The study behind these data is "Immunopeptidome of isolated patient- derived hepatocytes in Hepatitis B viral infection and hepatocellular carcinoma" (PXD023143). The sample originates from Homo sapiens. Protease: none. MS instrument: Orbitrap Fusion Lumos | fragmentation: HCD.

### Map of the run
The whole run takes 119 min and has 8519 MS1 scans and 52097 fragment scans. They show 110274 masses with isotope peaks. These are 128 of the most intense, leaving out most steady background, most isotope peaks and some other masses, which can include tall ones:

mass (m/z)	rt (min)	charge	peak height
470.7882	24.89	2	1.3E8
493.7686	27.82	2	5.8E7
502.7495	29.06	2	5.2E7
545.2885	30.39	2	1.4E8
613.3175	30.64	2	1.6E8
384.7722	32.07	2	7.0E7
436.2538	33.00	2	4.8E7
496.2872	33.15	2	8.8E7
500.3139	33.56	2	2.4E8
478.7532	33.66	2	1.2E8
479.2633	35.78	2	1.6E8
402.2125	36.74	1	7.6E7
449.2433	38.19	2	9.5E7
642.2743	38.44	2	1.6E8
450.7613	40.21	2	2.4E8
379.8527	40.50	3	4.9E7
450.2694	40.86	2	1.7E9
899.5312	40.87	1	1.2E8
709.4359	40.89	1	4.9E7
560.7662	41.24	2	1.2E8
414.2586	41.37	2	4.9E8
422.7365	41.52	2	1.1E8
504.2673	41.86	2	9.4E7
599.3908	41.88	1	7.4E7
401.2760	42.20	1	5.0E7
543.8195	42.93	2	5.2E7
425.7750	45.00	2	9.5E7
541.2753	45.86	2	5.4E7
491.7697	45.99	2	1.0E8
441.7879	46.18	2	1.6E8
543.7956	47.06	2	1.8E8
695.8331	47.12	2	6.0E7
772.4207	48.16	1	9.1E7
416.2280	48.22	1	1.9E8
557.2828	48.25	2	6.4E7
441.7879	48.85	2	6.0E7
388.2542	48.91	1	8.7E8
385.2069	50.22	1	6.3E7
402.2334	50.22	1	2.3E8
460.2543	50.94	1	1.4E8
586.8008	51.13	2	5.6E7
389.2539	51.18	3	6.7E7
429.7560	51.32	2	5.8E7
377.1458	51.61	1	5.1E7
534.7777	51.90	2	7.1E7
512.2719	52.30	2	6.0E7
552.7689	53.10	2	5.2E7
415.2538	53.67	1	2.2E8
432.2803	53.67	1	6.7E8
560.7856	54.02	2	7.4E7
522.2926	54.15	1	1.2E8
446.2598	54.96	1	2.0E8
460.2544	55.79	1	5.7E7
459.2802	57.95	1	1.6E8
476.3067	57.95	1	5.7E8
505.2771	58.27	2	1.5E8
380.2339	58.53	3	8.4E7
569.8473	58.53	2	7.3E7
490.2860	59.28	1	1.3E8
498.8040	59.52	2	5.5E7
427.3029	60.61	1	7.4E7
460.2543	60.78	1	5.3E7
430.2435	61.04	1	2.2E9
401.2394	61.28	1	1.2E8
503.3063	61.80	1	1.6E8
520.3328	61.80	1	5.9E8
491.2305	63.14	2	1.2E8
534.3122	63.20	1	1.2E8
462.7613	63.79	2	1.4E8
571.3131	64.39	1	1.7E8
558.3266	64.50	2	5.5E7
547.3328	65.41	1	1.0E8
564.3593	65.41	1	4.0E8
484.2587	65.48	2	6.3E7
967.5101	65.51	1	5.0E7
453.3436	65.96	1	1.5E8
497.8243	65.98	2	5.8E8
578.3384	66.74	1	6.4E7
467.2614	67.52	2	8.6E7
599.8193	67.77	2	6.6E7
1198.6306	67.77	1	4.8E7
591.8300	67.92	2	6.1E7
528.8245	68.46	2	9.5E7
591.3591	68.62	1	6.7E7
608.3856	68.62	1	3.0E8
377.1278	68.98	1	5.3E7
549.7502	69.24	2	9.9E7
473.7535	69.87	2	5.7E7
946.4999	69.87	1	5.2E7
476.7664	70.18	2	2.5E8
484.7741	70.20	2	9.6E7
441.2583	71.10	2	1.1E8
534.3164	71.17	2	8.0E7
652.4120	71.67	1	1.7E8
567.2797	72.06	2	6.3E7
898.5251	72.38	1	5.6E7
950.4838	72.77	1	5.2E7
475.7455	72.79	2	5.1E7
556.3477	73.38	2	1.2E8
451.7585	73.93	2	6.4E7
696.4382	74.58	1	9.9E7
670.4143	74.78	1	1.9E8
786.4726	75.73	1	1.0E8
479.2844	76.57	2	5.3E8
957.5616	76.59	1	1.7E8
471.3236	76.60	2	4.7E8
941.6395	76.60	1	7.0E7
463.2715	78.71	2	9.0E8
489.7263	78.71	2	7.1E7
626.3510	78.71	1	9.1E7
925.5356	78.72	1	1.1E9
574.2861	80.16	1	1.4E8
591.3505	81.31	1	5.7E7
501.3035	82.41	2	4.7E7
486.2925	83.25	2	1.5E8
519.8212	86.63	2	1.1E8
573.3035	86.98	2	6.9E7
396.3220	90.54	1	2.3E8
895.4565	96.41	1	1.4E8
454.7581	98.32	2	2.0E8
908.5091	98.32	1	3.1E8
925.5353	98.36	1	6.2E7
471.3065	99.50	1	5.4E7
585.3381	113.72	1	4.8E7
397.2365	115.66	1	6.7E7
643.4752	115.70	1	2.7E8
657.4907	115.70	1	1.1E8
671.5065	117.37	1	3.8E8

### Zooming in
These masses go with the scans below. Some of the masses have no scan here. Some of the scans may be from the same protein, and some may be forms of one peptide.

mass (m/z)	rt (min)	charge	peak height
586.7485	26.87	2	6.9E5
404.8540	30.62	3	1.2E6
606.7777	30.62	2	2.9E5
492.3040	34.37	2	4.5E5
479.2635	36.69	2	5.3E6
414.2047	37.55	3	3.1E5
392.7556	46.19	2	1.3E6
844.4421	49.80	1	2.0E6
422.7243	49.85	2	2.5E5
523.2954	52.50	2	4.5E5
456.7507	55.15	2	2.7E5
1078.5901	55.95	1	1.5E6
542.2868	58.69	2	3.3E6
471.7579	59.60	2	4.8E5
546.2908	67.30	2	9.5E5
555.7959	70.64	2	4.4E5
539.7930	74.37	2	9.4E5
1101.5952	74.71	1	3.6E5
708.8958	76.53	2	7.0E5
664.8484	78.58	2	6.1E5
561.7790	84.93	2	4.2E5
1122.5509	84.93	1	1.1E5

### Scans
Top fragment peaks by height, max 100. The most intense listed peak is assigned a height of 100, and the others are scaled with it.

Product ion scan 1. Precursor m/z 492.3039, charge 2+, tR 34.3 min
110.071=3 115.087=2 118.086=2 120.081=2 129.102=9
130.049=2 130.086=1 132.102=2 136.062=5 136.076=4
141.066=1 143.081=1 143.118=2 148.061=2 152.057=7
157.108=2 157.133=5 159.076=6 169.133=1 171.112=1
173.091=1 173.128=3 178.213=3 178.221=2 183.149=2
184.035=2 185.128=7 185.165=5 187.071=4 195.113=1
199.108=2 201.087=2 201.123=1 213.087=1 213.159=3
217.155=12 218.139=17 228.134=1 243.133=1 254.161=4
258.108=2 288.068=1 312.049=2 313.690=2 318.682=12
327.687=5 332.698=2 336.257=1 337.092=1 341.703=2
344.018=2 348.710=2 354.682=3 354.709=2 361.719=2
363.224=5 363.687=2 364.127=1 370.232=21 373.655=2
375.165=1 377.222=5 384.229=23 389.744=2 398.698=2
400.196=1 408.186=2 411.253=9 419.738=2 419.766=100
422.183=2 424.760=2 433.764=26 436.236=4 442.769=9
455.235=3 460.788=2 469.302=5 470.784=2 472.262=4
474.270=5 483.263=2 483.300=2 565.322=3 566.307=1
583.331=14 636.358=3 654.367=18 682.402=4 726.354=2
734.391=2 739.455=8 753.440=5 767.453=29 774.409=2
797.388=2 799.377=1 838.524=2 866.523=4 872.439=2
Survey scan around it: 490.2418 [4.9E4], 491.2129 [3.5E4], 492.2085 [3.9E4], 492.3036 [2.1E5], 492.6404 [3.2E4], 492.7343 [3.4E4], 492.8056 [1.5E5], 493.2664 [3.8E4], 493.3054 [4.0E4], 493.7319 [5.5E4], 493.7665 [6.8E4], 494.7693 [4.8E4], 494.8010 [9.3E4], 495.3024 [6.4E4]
Leading candidate: RPNSKALVV - near certain, 99%
Annotation: y1 at 118.09, y2 at 217.16, b2 at 254.16, b6-H2O^2 at 318.68, b6^2 at 327.69, b7^2 at 384.23, b8-H2O^2 at 424.76, b8^2 at 433.76, b4 at 455.24, parent-H2O^2 at 483.30, b5-H2O at 565.32, b5-NH3 at 566.31, b5 at 583.33, b6-H2O at 636.36, b6 at 654.37, a7 at 739.46, b7 at 767.45, a8 at 838.52, b8 at 866.52

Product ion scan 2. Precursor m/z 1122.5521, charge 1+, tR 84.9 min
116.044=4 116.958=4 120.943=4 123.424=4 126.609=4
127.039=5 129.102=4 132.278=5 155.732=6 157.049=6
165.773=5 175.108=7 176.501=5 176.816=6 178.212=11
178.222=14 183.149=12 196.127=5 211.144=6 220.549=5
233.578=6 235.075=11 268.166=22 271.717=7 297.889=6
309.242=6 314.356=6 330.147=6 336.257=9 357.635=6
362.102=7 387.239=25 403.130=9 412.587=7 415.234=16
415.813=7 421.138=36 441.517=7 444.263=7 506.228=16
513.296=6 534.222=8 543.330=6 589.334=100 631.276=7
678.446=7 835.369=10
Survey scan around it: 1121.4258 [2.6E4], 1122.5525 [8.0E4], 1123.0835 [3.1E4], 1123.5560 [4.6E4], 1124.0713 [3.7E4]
Leading candidate: SM[Oxidation]ADIPLGFGV - near certain, 98%
Annotation: y2 at 175.11, b2 at 235.08, internal PLG at 268.17, internal PLGF at 415.23, b4 at 421.14, a5 at 506.23, b5 at 534.22, y6 at 589.33, b6 at 631.28

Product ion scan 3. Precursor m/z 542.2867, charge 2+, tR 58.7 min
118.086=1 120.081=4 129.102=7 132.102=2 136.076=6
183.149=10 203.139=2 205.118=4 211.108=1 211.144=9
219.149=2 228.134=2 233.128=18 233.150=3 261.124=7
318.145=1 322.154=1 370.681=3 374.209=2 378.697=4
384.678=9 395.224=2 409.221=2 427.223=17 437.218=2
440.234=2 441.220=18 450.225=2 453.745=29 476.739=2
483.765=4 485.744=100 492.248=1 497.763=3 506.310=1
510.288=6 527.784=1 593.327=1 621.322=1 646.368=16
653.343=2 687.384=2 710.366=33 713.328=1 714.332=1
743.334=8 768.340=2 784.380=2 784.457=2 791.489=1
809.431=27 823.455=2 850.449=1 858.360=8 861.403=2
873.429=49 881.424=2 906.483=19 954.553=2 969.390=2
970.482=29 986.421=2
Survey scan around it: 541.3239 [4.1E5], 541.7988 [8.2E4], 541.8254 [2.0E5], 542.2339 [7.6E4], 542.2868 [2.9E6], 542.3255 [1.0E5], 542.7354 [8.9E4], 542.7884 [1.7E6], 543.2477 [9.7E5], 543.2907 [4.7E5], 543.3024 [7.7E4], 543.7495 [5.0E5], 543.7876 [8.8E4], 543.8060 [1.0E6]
Leading candidate: IPYGM[Oxidation]RFIA - near certain, 99%
Annotation: F immonium at 120.08, Y immonium at 136.08, a2 at 183.15, y2 at 203.14, b2 at 211.14, internal PY-CO at 233.13, internal PY at 261.12, internal PYG at 318.15, b3 at 374.21, y7^2 at 437.22, b7^2 at 441.22, y8-CH4SO^2 at 453.75, y8^2 at 485.74, b8^2 at 497.76, y4 at 506.31, parent-CH4SO^2 at 510.29, y6-CH4SO at 646.37, y5 at 653.34, y6 at 710.37, y7-CH4SO at 809.43, y7 at 873.43, y8-CH4SO at 906.48, y8 at 970.48

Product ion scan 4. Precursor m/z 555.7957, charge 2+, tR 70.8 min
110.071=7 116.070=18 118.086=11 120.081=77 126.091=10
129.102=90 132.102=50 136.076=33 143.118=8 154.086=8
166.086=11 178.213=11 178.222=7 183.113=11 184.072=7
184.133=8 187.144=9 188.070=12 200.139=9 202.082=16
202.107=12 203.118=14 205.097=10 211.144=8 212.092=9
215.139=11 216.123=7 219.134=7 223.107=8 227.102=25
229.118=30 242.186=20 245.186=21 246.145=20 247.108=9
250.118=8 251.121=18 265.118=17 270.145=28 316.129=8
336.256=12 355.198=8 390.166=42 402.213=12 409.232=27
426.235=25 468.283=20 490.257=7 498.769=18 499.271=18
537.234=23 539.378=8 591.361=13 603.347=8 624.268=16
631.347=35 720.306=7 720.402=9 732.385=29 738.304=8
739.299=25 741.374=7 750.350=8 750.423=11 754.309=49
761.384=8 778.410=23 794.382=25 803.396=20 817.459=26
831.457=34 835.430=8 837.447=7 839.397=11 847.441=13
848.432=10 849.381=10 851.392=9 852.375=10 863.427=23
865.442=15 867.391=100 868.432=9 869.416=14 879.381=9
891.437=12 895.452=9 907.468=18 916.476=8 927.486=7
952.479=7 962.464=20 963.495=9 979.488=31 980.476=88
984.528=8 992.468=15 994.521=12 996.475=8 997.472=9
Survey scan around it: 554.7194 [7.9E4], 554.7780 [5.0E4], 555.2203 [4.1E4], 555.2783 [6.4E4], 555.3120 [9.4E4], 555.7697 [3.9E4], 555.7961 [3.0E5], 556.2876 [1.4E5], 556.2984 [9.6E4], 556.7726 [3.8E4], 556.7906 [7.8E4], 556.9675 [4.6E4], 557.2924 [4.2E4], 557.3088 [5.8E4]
Leading candidate: KLPEYFSNL - near certain, 99%
Annotation: F immonium at 120.08, y1 at 132.10, Y immonium at 136.08, y2-NH3 at 229.12, b2 at 242.19, y2 at 246.15, internal PEY at 390.17, b4 at 468.28, b8^2 at 490.26, internal PEYF at 537.23, a5 at 603.35, internal PEYFS at 624.27, b5 at 631.35, a6 at 750.42, b6-NH3 at 761.38, b6 at 778.41, a7 at 837.45, b7-H2O at 847.44, b7-NH3 at 848.43, y7-H2O at 851.39, y7-NH3 at 852.38, b7 at 865.44, y7 at 869.42, b8-NH3 at 962.46, b8 at 979.49

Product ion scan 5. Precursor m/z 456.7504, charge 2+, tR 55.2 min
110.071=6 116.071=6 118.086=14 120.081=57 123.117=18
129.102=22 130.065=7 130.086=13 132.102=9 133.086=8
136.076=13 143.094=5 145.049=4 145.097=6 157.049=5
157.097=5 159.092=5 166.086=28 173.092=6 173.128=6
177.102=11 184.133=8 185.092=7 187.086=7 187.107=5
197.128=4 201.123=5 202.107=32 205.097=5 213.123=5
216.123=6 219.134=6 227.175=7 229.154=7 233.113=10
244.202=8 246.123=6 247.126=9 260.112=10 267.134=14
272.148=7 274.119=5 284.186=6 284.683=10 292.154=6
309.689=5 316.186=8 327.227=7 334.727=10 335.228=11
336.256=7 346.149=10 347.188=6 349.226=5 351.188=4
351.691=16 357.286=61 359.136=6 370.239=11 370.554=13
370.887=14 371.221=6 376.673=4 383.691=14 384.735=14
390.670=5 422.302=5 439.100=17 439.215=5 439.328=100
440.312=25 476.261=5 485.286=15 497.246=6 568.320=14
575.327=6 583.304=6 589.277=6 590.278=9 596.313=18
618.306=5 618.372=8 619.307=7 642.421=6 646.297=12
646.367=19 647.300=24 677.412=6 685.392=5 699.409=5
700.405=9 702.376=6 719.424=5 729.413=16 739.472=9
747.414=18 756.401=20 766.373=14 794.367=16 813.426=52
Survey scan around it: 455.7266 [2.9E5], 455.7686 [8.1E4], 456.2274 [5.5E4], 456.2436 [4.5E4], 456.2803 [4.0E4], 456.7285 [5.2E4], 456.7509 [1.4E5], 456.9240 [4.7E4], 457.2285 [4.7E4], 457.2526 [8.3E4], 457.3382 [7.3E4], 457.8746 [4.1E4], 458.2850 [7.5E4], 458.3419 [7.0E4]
Leading candidate: VGYRVATF - near certain, 98%
Annotation: F immonium at 120.08, a2 at 129.10, Y immonium at 136.08, b2 at 157.10, y1 at 166.09, y2 at 267.13, b4 at 476.26, b5 at 575.33, a6 at 618.37, b6 at 646.37, a7 at 719.42, b7 at 747.41, y6 at 756.40, y7 at 813.43

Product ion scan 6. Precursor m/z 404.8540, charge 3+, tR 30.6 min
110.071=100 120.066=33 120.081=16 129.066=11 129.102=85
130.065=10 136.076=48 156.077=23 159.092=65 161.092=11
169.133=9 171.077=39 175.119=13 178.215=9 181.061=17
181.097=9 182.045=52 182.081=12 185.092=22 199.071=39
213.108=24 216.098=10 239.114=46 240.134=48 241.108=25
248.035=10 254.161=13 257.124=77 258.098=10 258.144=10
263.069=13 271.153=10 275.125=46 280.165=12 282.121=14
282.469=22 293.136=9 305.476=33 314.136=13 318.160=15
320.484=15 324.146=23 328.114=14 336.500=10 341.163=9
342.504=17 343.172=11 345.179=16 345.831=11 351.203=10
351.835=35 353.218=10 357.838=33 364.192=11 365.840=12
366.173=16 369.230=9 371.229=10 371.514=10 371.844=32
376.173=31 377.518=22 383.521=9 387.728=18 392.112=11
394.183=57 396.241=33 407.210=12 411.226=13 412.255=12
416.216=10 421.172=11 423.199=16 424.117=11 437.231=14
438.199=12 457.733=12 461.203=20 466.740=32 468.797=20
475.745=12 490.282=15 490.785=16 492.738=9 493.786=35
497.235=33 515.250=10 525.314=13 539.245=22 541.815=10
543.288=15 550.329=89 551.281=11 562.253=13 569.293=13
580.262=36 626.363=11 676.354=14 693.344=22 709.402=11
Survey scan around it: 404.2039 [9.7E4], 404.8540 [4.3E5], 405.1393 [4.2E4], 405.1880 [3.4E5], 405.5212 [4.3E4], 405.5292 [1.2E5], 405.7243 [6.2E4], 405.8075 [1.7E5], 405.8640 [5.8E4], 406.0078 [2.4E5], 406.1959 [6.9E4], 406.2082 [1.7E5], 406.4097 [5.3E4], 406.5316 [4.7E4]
Leading candidate: DM[Oxidation]EKIWHHT - near certain, 99%
Annotation: H immonium at 110.07, y1 at 120.07, y2^2 at 129.07, W immonium at 159.09, b2-CH4SO at 199.07, y2-H2O at 239.11, y2 at 257.12, b2 at 263.07, b3-CH4SO at 328.11, internal EKI-H2O at 353.22, internal EKI at 371.23, y3-H2O at 376.17, parent-CH4SO^3 at 383.52, b3 at 392.11, y3 at 394.18, y6^2 at 411.23, internal IWH at 437.23, internal WHH at 461.20, y7-H2O^2 at 466.74, y7^2 at 475.75, y4-H2O at 562.25, b5-CH4SO at 569.29, y4 at 580.26, y5 at 693.34

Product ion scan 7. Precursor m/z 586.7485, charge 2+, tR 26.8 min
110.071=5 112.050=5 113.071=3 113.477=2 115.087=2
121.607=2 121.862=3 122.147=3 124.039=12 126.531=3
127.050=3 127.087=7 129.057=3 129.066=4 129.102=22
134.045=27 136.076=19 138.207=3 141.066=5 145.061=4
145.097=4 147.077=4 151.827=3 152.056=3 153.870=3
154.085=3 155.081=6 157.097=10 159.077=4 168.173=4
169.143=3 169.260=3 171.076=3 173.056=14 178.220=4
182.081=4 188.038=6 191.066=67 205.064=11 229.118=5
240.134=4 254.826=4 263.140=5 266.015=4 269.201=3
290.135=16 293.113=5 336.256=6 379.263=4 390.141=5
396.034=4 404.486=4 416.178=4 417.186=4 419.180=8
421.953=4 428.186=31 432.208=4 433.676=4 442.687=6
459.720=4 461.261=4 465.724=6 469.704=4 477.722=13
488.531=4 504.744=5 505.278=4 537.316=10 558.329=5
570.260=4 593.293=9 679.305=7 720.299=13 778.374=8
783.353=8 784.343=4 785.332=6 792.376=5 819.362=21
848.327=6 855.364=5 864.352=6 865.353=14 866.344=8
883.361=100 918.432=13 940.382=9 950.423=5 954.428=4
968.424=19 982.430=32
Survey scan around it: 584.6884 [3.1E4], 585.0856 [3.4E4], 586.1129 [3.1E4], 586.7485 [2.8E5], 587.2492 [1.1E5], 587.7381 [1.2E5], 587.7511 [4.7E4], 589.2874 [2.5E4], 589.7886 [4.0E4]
Leading candidate: GM[Oxidation]GQKDSYVGD - near certain, 99%
Annotation: internal VG-CO at 129.10, y1 at 134.05, Y immonium at 136.08, b2-CH4SO at 141.07, internal VG at 157.10, y2-H2O at 173.06, y2 at 191.07, b2 at 205.06, internal YV at 263.14, y3 at 290.14, b4 at 390.14, b7 at 720.30, y7 at 783.35, b8-CH4SO at 819.36, a8 at 855.36, b8-H2O at 865.35, b8 at 883.36, b9-CH4SO at 918.43, y9-H2O at 950.42, y9 at 968.42, b9 at 982.43

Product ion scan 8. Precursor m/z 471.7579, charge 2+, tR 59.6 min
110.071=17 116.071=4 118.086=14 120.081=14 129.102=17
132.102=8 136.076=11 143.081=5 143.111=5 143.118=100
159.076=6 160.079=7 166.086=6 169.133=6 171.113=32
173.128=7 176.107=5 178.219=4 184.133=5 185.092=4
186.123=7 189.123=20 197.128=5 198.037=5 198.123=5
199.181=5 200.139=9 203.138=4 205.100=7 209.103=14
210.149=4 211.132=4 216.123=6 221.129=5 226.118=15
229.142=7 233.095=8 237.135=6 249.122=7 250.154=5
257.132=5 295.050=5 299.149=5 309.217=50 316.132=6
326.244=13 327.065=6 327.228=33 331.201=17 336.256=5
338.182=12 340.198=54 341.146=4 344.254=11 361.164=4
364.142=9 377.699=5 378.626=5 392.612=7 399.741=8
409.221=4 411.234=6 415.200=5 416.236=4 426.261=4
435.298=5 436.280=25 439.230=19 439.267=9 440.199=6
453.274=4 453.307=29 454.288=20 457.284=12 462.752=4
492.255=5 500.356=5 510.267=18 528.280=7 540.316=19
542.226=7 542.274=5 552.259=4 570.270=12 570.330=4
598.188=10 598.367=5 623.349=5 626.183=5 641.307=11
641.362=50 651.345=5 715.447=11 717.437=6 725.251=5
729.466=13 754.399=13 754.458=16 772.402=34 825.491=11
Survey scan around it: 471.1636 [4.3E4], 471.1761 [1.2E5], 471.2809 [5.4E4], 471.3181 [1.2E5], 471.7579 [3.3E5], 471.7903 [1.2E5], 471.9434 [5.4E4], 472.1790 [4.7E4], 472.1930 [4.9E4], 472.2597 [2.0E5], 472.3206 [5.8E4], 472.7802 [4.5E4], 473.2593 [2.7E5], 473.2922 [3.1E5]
Leading candidate: GLMTTVHAI - near certain, 99%
Annotation: H immonium at 110.07, y1 at 132.10, a2 at 143.12, b2 at 171.11, y2 at 203.14, internal TVH at 338.18, y3 at 340.20, y7-H2O^2 at 377.70, internal TVHA at 409.22, internal TTVH at 439.23, y4 at 439.27, parent-H2O^2 at 462.75, y5 at 540.32, y6-H2O at 623.35, y6 at 641.36, y7-H2O at 754.40, y7 at 772.40

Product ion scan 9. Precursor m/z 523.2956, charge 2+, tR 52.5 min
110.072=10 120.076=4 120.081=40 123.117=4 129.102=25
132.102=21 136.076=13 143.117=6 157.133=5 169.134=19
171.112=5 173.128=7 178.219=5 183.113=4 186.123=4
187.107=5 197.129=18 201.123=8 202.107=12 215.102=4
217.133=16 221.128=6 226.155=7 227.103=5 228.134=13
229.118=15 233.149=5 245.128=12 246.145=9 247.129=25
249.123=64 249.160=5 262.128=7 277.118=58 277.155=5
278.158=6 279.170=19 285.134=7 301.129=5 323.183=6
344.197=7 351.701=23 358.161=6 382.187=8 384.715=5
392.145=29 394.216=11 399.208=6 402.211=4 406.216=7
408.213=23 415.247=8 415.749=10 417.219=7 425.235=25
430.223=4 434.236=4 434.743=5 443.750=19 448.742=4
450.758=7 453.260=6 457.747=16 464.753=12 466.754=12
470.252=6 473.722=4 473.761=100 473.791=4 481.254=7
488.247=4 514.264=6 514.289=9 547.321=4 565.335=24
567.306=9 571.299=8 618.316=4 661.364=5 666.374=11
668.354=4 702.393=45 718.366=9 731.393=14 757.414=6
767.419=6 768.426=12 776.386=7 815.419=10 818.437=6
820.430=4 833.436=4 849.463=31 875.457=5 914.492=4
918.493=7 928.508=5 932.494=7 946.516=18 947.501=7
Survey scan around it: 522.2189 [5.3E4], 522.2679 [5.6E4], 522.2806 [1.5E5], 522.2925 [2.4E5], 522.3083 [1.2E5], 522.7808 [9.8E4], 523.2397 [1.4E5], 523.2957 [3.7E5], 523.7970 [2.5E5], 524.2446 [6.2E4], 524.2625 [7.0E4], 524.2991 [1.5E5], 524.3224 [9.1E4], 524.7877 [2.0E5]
Leading candidate: VPFHGKTFI - near certain, 99%
Annotation: H immonium at 110.07, F immonium at 120.08, y1 at 132.10, a2 at 169.13, internal GK at 186.12, b2 at 197.13, internal PF-CO at 217.13, internal TF-CO at 221.13, internal PF at 245.13, y4-NH3^2 at 246.15, internal TF at 249.12, y2 at 279.17, internal FH at 285.13, internal HGK at 323.18, b3 at 344.20, y6^2 at 351.70, internal PFH at 382.19, y7^2 at 425.24, b8-H2O^2 at 448.74, a4 at 453.26, b8^2 at 457.75, y8-H2O^2 at 464.75, internal FHGK at 470.25, y8^2 at 473.76, b4 at 481.25, parent-H2O^2 at 514.29, y5-H2O at 547.32, y5 at 565.34, internal PFHGK at 567.31, b6 at 666.37, internal PFHGKT at 668.35, y6 at 702.39, b7 at 767.42, y7 at 849.46, b8 at 914.49, y8-H2O at 928.51, y8 at 946.52

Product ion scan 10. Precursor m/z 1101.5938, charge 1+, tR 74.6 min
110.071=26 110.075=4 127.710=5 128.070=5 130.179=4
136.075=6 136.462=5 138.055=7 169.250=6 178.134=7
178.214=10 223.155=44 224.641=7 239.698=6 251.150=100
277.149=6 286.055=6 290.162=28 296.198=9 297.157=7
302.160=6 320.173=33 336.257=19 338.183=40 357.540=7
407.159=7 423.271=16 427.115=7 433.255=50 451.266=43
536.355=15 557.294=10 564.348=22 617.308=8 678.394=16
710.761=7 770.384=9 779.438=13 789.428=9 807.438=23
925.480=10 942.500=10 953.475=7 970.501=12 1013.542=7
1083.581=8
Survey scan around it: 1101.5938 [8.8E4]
Leading candidate: HLSIINEYL - near certain, 99%
Annotation: H immonium at 110.07, Y immonium at 136.08, a2 at 223.16, b2 at 251.15, b3 at 338.18, internal NEY at 407.16, a4 at 423.27, b4-H2O at 433.26, b4 at 451.27, a5 at 536.36, b5 at 564.35, b6 at 678.39, a7 at 779.44, b7-H2O at 789.43, b7 at 807.44, a8 at 942.50, b8-NH3 at 953.48, b8 at 970.50, parent-H2O at 1083.58

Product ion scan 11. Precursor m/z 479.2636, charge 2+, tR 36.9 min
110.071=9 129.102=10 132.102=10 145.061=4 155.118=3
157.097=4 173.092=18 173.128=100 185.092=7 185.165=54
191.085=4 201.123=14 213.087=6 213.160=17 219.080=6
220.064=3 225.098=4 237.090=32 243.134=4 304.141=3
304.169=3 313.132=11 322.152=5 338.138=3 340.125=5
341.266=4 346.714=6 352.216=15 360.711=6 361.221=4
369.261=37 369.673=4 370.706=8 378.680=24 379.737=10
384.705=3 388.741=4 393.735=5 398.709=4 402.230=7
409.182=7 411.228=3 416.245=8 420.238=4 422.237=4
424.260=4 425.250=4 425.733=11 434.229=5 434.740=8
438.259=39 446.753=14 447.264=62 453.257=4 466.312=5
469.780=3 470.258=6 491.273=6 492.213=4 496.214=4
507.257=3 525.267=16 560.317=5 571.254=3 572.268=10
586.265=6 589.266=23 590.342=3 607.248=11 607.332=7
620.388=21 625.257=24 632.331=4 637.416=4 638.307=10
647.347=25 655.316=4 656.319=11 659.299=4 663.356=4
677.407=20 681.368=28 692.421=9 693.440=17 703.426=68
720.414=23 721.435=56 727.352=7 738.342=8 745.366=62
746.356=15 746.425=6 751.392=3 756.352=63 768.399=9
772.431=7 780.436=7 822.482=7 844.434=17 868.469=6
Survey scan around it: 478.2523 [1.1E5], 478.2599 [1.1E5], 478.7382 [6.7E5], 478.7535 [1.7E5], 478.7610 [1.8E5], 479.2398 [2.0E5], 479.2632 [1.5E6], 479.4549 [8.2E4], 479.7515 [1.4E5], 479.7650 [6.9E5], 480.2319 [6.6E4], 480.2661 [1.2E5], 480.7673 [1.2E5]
Leading candidate: LVRPPGTM[Oxidation]A - near certain, 99%
Annotation: y2-CH4SO at 173.09, a2 at 185.17, b2 at 213.16, y2-H2O at 219.08, y2 at 237.09, y3 at 338.14, a3 at 341.27, b7-H2O^2 at 352.22, b7^2 at 361.22, b3 at 369.26, b8-H2O^2 at 425.73, b8^2 at 434.74, parent-CH4SO^2 at 447.26, b4 at 466.31, parent-H2O^2 at 470.26, y5 at 492.21, y6-CH4SO at 525.27, y6-H2O at 571.25, y6 at 589.27, b6 at 620.39, y7-CH4SO at 681.37, a7 at 693.44, b7-H2O at 703.43, b7 at 721.44, y7-H2O at 727.35, y7 at 745.37, y8-CH4SO at 780.44, y8 at 844.43, b8 at 868.47

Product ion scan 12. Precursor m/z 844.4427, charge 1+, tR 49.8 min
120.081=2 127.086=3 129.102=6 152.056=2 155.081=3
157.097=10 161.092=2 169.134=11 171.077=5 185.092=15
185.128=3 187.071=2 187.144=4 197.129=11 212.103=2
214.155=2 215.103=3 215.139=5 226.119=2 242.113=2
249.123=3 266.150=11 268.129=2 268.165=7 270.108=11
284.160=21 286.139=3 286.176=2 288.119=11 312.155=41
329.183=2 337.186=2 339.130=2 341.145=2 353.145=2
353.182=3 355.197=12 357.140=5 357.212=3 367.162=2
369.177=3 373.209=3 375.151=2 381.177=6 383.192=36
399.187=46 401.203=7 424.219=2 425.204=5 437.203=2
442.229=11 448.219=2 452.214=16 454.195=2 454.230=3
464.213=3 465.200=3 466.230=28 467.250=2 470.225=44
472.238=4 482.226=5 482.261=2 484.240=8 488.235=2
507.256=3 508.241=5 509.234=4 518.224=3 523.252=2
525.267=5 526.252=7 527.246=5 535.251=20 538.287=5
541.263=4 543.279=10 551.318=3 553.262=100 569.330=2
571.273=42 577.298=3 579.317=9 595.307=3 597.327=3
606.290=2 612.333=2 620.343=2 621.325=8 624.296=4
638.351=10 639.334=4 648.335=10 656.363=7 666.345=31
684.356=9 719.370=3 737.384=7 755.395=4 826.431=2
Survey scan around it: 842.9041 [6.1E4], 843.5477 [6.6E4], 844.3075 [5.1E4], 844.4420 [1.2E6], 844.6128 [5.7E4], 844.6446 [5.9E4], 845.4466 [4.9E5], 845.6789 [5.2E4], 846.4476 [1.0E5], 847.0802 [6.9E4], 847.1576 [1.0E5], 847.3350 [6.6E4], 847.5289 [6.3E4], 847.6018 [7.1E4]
Leading candidate: SPVDATIAA - near certain, 99%
Annotation: a2 at 157.10, y2 at 161.09, internal PV-CO at 169.13, b2 at 185.09, internal IA at 185.13, internal DA at 187.07, internal TI-CO at 187.14, internal PV at 197.13, internal VD at 215.10, internal TI at 215.14, internal ATI-H2O at 268.17, internal DAT-H2O at 270.11, b3 at 284.16, internal VDA at 286.14, internal ATI at 286.18, internal DAT at 288.12, internal PVD at 312.16, y4-H2O at 357.21, b4-H2O at 381.18, internal PVDA at 383.19, b4 at 399.19, internal DATI at 401.20, a5 at 442.23, b5-H2O at 452.21, b5 at 470.23, internal PVDAT at 484.24, y6-H2O at 543.28, b6-H2O at 553.26, b6 at 571.27, internal PVDATI at 597.33, a7 at 656.36, b7-H2O at 666.35, b7 at 684.36, b8-H2O at 737.38, b8 at 755.40, parent-H2O at 826.43

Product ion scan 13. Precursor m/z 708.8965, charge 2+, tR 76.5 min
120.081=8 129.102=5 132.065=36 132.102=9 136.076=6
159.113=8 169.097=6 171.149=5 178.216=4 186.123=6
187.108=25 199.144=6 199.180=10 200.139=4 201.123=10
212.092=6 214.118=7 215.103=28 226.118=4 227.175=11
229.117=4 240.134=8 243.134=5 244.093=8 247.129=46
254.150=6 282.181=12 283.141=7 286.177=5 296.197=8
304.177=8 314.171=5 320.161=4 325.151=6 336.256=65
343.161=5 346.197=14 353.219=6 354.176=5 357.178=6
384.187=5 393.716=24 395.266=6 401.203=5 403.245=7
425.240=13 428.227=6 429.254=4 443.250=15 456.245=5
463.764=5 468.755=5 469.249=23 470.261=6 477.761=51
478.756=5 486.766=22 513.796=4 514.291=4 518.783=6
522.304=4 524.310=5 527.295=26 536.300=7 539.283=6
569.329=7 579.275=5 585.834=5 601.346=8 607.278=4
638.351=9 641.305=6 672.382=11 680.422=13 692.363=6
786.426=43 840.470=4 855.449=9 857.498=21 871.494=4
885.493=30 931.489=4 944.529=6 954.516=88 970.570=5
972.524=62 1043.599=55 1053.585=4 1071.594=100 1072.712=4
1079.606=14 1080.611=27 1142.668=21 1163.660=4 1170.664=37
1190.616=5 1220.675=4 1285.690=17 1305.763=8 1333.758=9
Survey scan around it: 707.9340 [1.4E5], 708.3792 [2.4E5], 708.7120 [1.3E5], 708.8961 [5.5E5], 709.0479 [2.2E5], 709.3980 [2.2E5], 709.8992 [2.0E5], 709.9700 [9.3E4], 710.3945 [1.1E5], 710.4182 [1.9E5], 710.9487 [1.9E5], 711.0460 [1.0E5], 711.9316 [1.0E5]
Leading candidate: FRVPTANVSVVDL - near certain, 99%
Annotation: F immonium at 120.08, y1 at 132.10, internal VS-CO at 159.11, internal VS-H2O at 169.10, internal VV-CO at 171.15, internal NV-CO at 186.12, internal VS at 187.11, internal VV at 199.14, internal NV at 214.12, internal VD at 215.10, y2-H2O at 229.12, y2 at 247.13, internal VSV at 286.18, b2 at 304.18, internal VVD at 314.17, y3 at 346.20, internal PTAN at 384.19, b7^2 at 393.72, internal SVVD at 401.20, b3 at 403.25, b8^2 at 443.25, b9-H2O^2 at 477.76, b9^2 at 486.77, y5-H2O at 514.29, b10-H2O^2 at 527.30, b10^2 at 536.30, b11^2 at 585.83, b5 at 601.35, b6 at 672.38, b7 at 786.43, a8 at 857.50, b8 at 885.49, a9 at 944.53, b9-H2O at 954.52, b9 at 972.52, a10 at 1043.60, b10-H2O at 1053.59, b10 at 1071.59, a11 at 1142.67, b11 at 1170.66, b12 at 1285.69

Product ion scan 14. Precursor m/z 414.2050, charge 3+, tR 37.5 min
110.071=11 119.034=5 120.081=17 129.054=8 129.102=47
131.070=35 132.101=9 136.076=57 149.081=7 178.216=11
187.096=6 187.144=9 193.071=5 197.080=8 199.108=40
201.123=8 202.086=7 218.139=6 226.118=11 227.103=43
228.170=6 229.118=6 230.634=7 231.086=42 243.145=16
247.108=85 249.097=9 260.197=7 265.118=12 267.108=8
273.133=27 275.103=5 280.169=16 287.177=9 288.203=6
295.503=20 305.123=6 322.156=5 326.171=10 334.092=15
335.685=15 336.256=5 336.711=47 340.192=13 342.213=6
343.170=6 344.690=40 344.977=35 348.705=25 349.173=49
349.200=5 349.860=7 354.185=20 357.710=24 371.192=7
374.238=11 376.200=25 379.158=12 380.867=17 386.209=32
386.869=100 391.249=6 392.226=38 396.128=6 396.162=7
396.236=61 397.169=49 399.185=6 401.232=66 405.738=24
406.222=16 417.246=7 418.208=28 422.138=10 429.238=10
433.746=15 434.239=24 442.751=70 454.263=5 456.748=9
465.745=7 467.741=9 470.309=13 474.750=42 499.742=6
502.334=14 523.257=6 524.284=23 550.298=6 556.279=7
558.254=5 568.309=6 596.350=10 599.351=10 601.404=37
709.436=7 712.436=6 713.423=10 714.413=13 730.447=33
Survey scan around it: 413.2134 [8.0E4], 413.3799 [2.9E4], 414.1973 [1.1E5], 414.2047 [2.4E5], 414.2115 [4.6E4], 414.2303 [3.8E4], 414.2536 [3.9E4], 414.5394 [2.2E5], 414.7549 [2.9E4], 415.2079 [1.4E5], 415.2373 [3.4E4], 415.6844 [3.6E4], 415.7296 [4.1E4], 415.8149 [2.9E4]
Leading candidate: EYM[Oxidation]EVRERI - near certain, 99%
Annotation: y1 at 132.10, Y immonium at 136.08, a2 at 265.12, b2-H2O at 275.10, y4^2 at 287.18, y2 at 288.20, y5^2 at 336.71, y8^3 at 371.19, y6-H2O^2 at 392.23, y6^2 at 401.23, y3 at 417.25, b3-H2O at 422.14, y7-CH4SO^2 at 442.75, y7-H2O^2 at 465.75, y7^2 at 474.75, y8-CH4SO^2 at 524.28, y8^2 at 556.28

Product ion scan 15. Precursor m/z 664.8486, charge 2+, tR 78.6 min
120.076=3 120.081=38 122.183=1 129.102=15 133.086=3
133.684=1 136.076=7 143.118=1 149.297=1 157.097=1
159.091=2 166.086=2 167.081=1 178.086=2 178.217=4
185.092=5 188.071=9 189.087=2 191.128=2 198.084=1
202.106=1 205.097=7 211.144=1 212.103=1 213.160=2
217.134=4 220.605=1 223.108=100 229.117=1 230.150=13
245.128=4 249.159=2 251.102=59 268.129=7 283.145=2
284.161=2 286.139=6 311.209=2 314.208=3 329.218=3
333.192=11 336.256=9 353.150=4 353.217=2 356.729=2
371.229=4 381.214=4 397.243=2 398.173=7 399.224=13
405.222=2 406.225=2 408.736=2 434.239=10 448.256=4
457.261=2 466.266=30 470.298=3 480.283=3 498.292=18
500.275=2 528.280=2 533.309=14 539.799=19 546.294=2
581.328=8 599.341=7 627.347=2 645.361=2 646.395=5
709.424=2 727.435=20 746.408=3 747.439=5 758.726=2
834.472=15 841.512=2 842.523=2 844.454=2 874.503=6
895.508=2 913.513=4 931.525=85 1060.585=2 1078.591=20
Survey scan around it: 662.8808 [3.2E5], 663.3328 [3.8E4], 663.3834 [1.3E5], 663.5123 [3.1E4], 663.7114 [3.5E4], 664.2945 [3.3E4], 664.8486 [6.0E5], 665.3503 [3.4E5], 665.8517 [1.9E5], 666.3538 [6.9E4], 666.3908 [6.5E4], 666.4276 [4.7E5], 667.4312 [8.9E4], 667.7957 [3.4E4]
Leading candidate: SYFPSTIVTKW - near certain, 99%
Annotation: F immonium at 120.08, Y immonium at 136.08, internal PS-CO at 157.10, W immonium at 159.09, internal PS-H2O at 167.08, internal PS at 185.09, internal ST at 189.09, y1 at 205.10, internal IV at 213.16, internal FP-CO at 217.13, a2 at 223.11, internal TK at 230.15, internal FP at 245.13, b2 at 251.10, internal PST-H2O at 268.13, internal PST at 286.14, internal VTK-H2O at 311.21, internal TIV at 314.21, internal VTK at 329.22, y2 at 333.19, b3 at 398.17, internal PSTI at 399.22, y7-H2O^2 at 408.74, y3 at 434.24, y8-H2O^2 at 457.26, y8^2 at 466.27, internal PSTIV at 498.29, y4 at 533.31, y9^2 at 539.80, internal PSTIVT at 599.34, y5 at 646.40, y6 at 747.44, y7 at 834.47, y8-H2O at 913.51, y8 at 931.53, y9-H2O at 1060.59, y9 at 1078.59

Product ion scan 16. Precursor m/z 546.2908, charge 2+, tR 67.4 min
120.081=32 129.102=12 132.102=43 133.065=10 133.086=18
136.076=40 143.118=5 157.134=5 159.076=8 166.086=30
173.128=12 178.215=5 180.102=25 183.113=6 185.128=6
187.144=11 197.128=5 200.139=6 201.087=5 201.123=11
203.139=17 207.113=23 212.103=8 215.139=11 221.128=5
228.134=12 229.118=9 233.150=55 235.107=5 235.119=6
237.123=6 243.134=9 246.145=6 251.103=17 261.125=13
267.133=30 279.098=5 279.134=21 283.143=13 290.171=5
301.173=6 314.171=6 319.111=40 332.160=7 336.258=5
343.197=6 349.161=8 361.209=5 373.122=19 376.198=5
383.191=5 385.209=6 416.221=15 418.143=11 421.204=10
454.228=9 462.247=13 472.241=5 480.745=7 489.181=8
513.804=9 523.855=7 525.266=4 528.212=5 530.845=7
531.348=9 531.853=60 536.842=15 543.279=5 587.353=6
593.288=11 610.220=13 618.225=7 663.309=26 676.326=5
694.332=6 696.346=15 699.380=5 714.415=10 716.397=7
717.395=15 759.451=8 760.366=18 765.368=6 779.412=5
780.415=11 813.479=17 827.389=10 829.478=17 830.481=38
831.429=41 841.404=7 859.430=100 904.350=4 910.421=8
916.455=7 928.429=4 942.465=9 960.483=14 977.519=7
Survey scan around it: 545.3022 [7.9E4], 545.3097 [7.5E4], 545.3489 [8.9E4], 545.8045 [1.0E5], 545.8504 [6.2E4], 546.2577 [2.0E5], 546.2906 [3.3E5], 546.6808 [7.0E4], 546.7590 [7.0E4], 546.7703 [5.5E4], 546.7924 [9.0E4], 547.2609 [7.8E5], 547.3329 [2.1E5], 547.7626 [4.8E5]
Leading candidate: DYLRDPVTI - near certain, 99%
Annotation: y1 at 132.10, Y immonium at 136.08, y2-H2O at 215.14, y2 at 233.15, a2 at 251.10, b2 at 279.10, b5^2 at 332.16, b8^2 at 480.75, b5 at 663.31, b6 at 760.37, y7 at 813.48, b7 at 859.43, b8-H2O at 942.47, b8 at 960.48

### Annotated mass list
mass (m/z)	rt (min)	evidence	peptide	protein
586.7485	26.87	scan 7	GM[Oxidation]GQKDSYVGD	ACTB (or a close relative)
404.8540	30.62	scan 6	DM[Oxidation]EKIWHHT	ACTB (or a close relative)
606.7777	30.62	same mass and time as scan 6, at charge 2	DM[Oxidation]EKIWHHT	ACTB (or a close relative)
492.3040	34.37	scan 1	RPNSKALVV	SLC22A10
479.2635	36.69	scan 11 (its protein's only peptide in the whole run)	LVRPPGTM[Oxidation]A	CDHR5 (rests on one peptide)
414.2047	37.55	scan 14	EYM[Oxidation]EVRERI	TMED2
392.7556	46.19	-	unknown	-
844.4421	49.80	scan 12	SPVDATIAA	GGT5
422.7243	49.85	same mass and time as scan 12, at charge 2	SPVDATIAA	GGT5
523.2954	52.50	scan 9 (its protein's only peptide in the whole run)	VPFHGKTFI	STARD3 (rests on one peptide)
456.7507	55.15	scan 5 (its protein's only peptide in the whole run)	VGYRVATF	DPM3 (rests on one peptide)
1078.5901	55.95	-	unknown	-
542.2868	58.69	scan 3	IPYGM[Oxidation]RFIA	IQGAP1
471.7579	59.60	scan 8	GLMTTVHAI	GAPDH
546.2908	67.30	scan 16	DYLRDPVTI	TRIM26
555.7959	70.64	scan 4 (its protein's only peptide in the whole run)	KLPEYFSNL	TLR4 (rests on one peptide)
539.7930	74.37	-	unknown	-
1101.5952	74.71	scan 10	HLSIINEYL	IQGAP1
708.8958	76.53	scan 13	FRVPTANVSVVDL	GAPDH
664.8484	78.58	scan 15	SYFPSTIVTKW	SLC22A10
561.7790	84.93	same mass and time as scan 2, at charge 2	SM[Oxidation]ADIPLGFGV	NIP7
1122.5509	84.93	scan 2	SM[Oxidation]ADIPLGFGV	NIP7

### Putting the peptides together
- Scans 1 and 15: 2 peptides of Solute carrier family 22 member 10 (SLC22A10, Q63ZE4). These scans cover residues 125-135 and 226-234 of its 541 residues.
- Scans 3 and 10: 2 peptides of Ras GTPase-activating-like protein IQGAP1 (IQGAP1, P46940). These scans cover residues 1156-1164 and 1247-1255 of its 1657 residues.
- Scans 6 and 7: 2 peptides of Actin, cytoplasmic 1 (ACTB, P60709). These scans cover residues 46-56 and 81-89 of its 375 residues. Each could also come from a close relative.
- Scans 8 and 13: 2 peptides of Glyceraldehyde-3-phosphate dehydrogenase (GAPDH, P04406). These scans cover residues 173-181 and 233-245 of its 335 residues.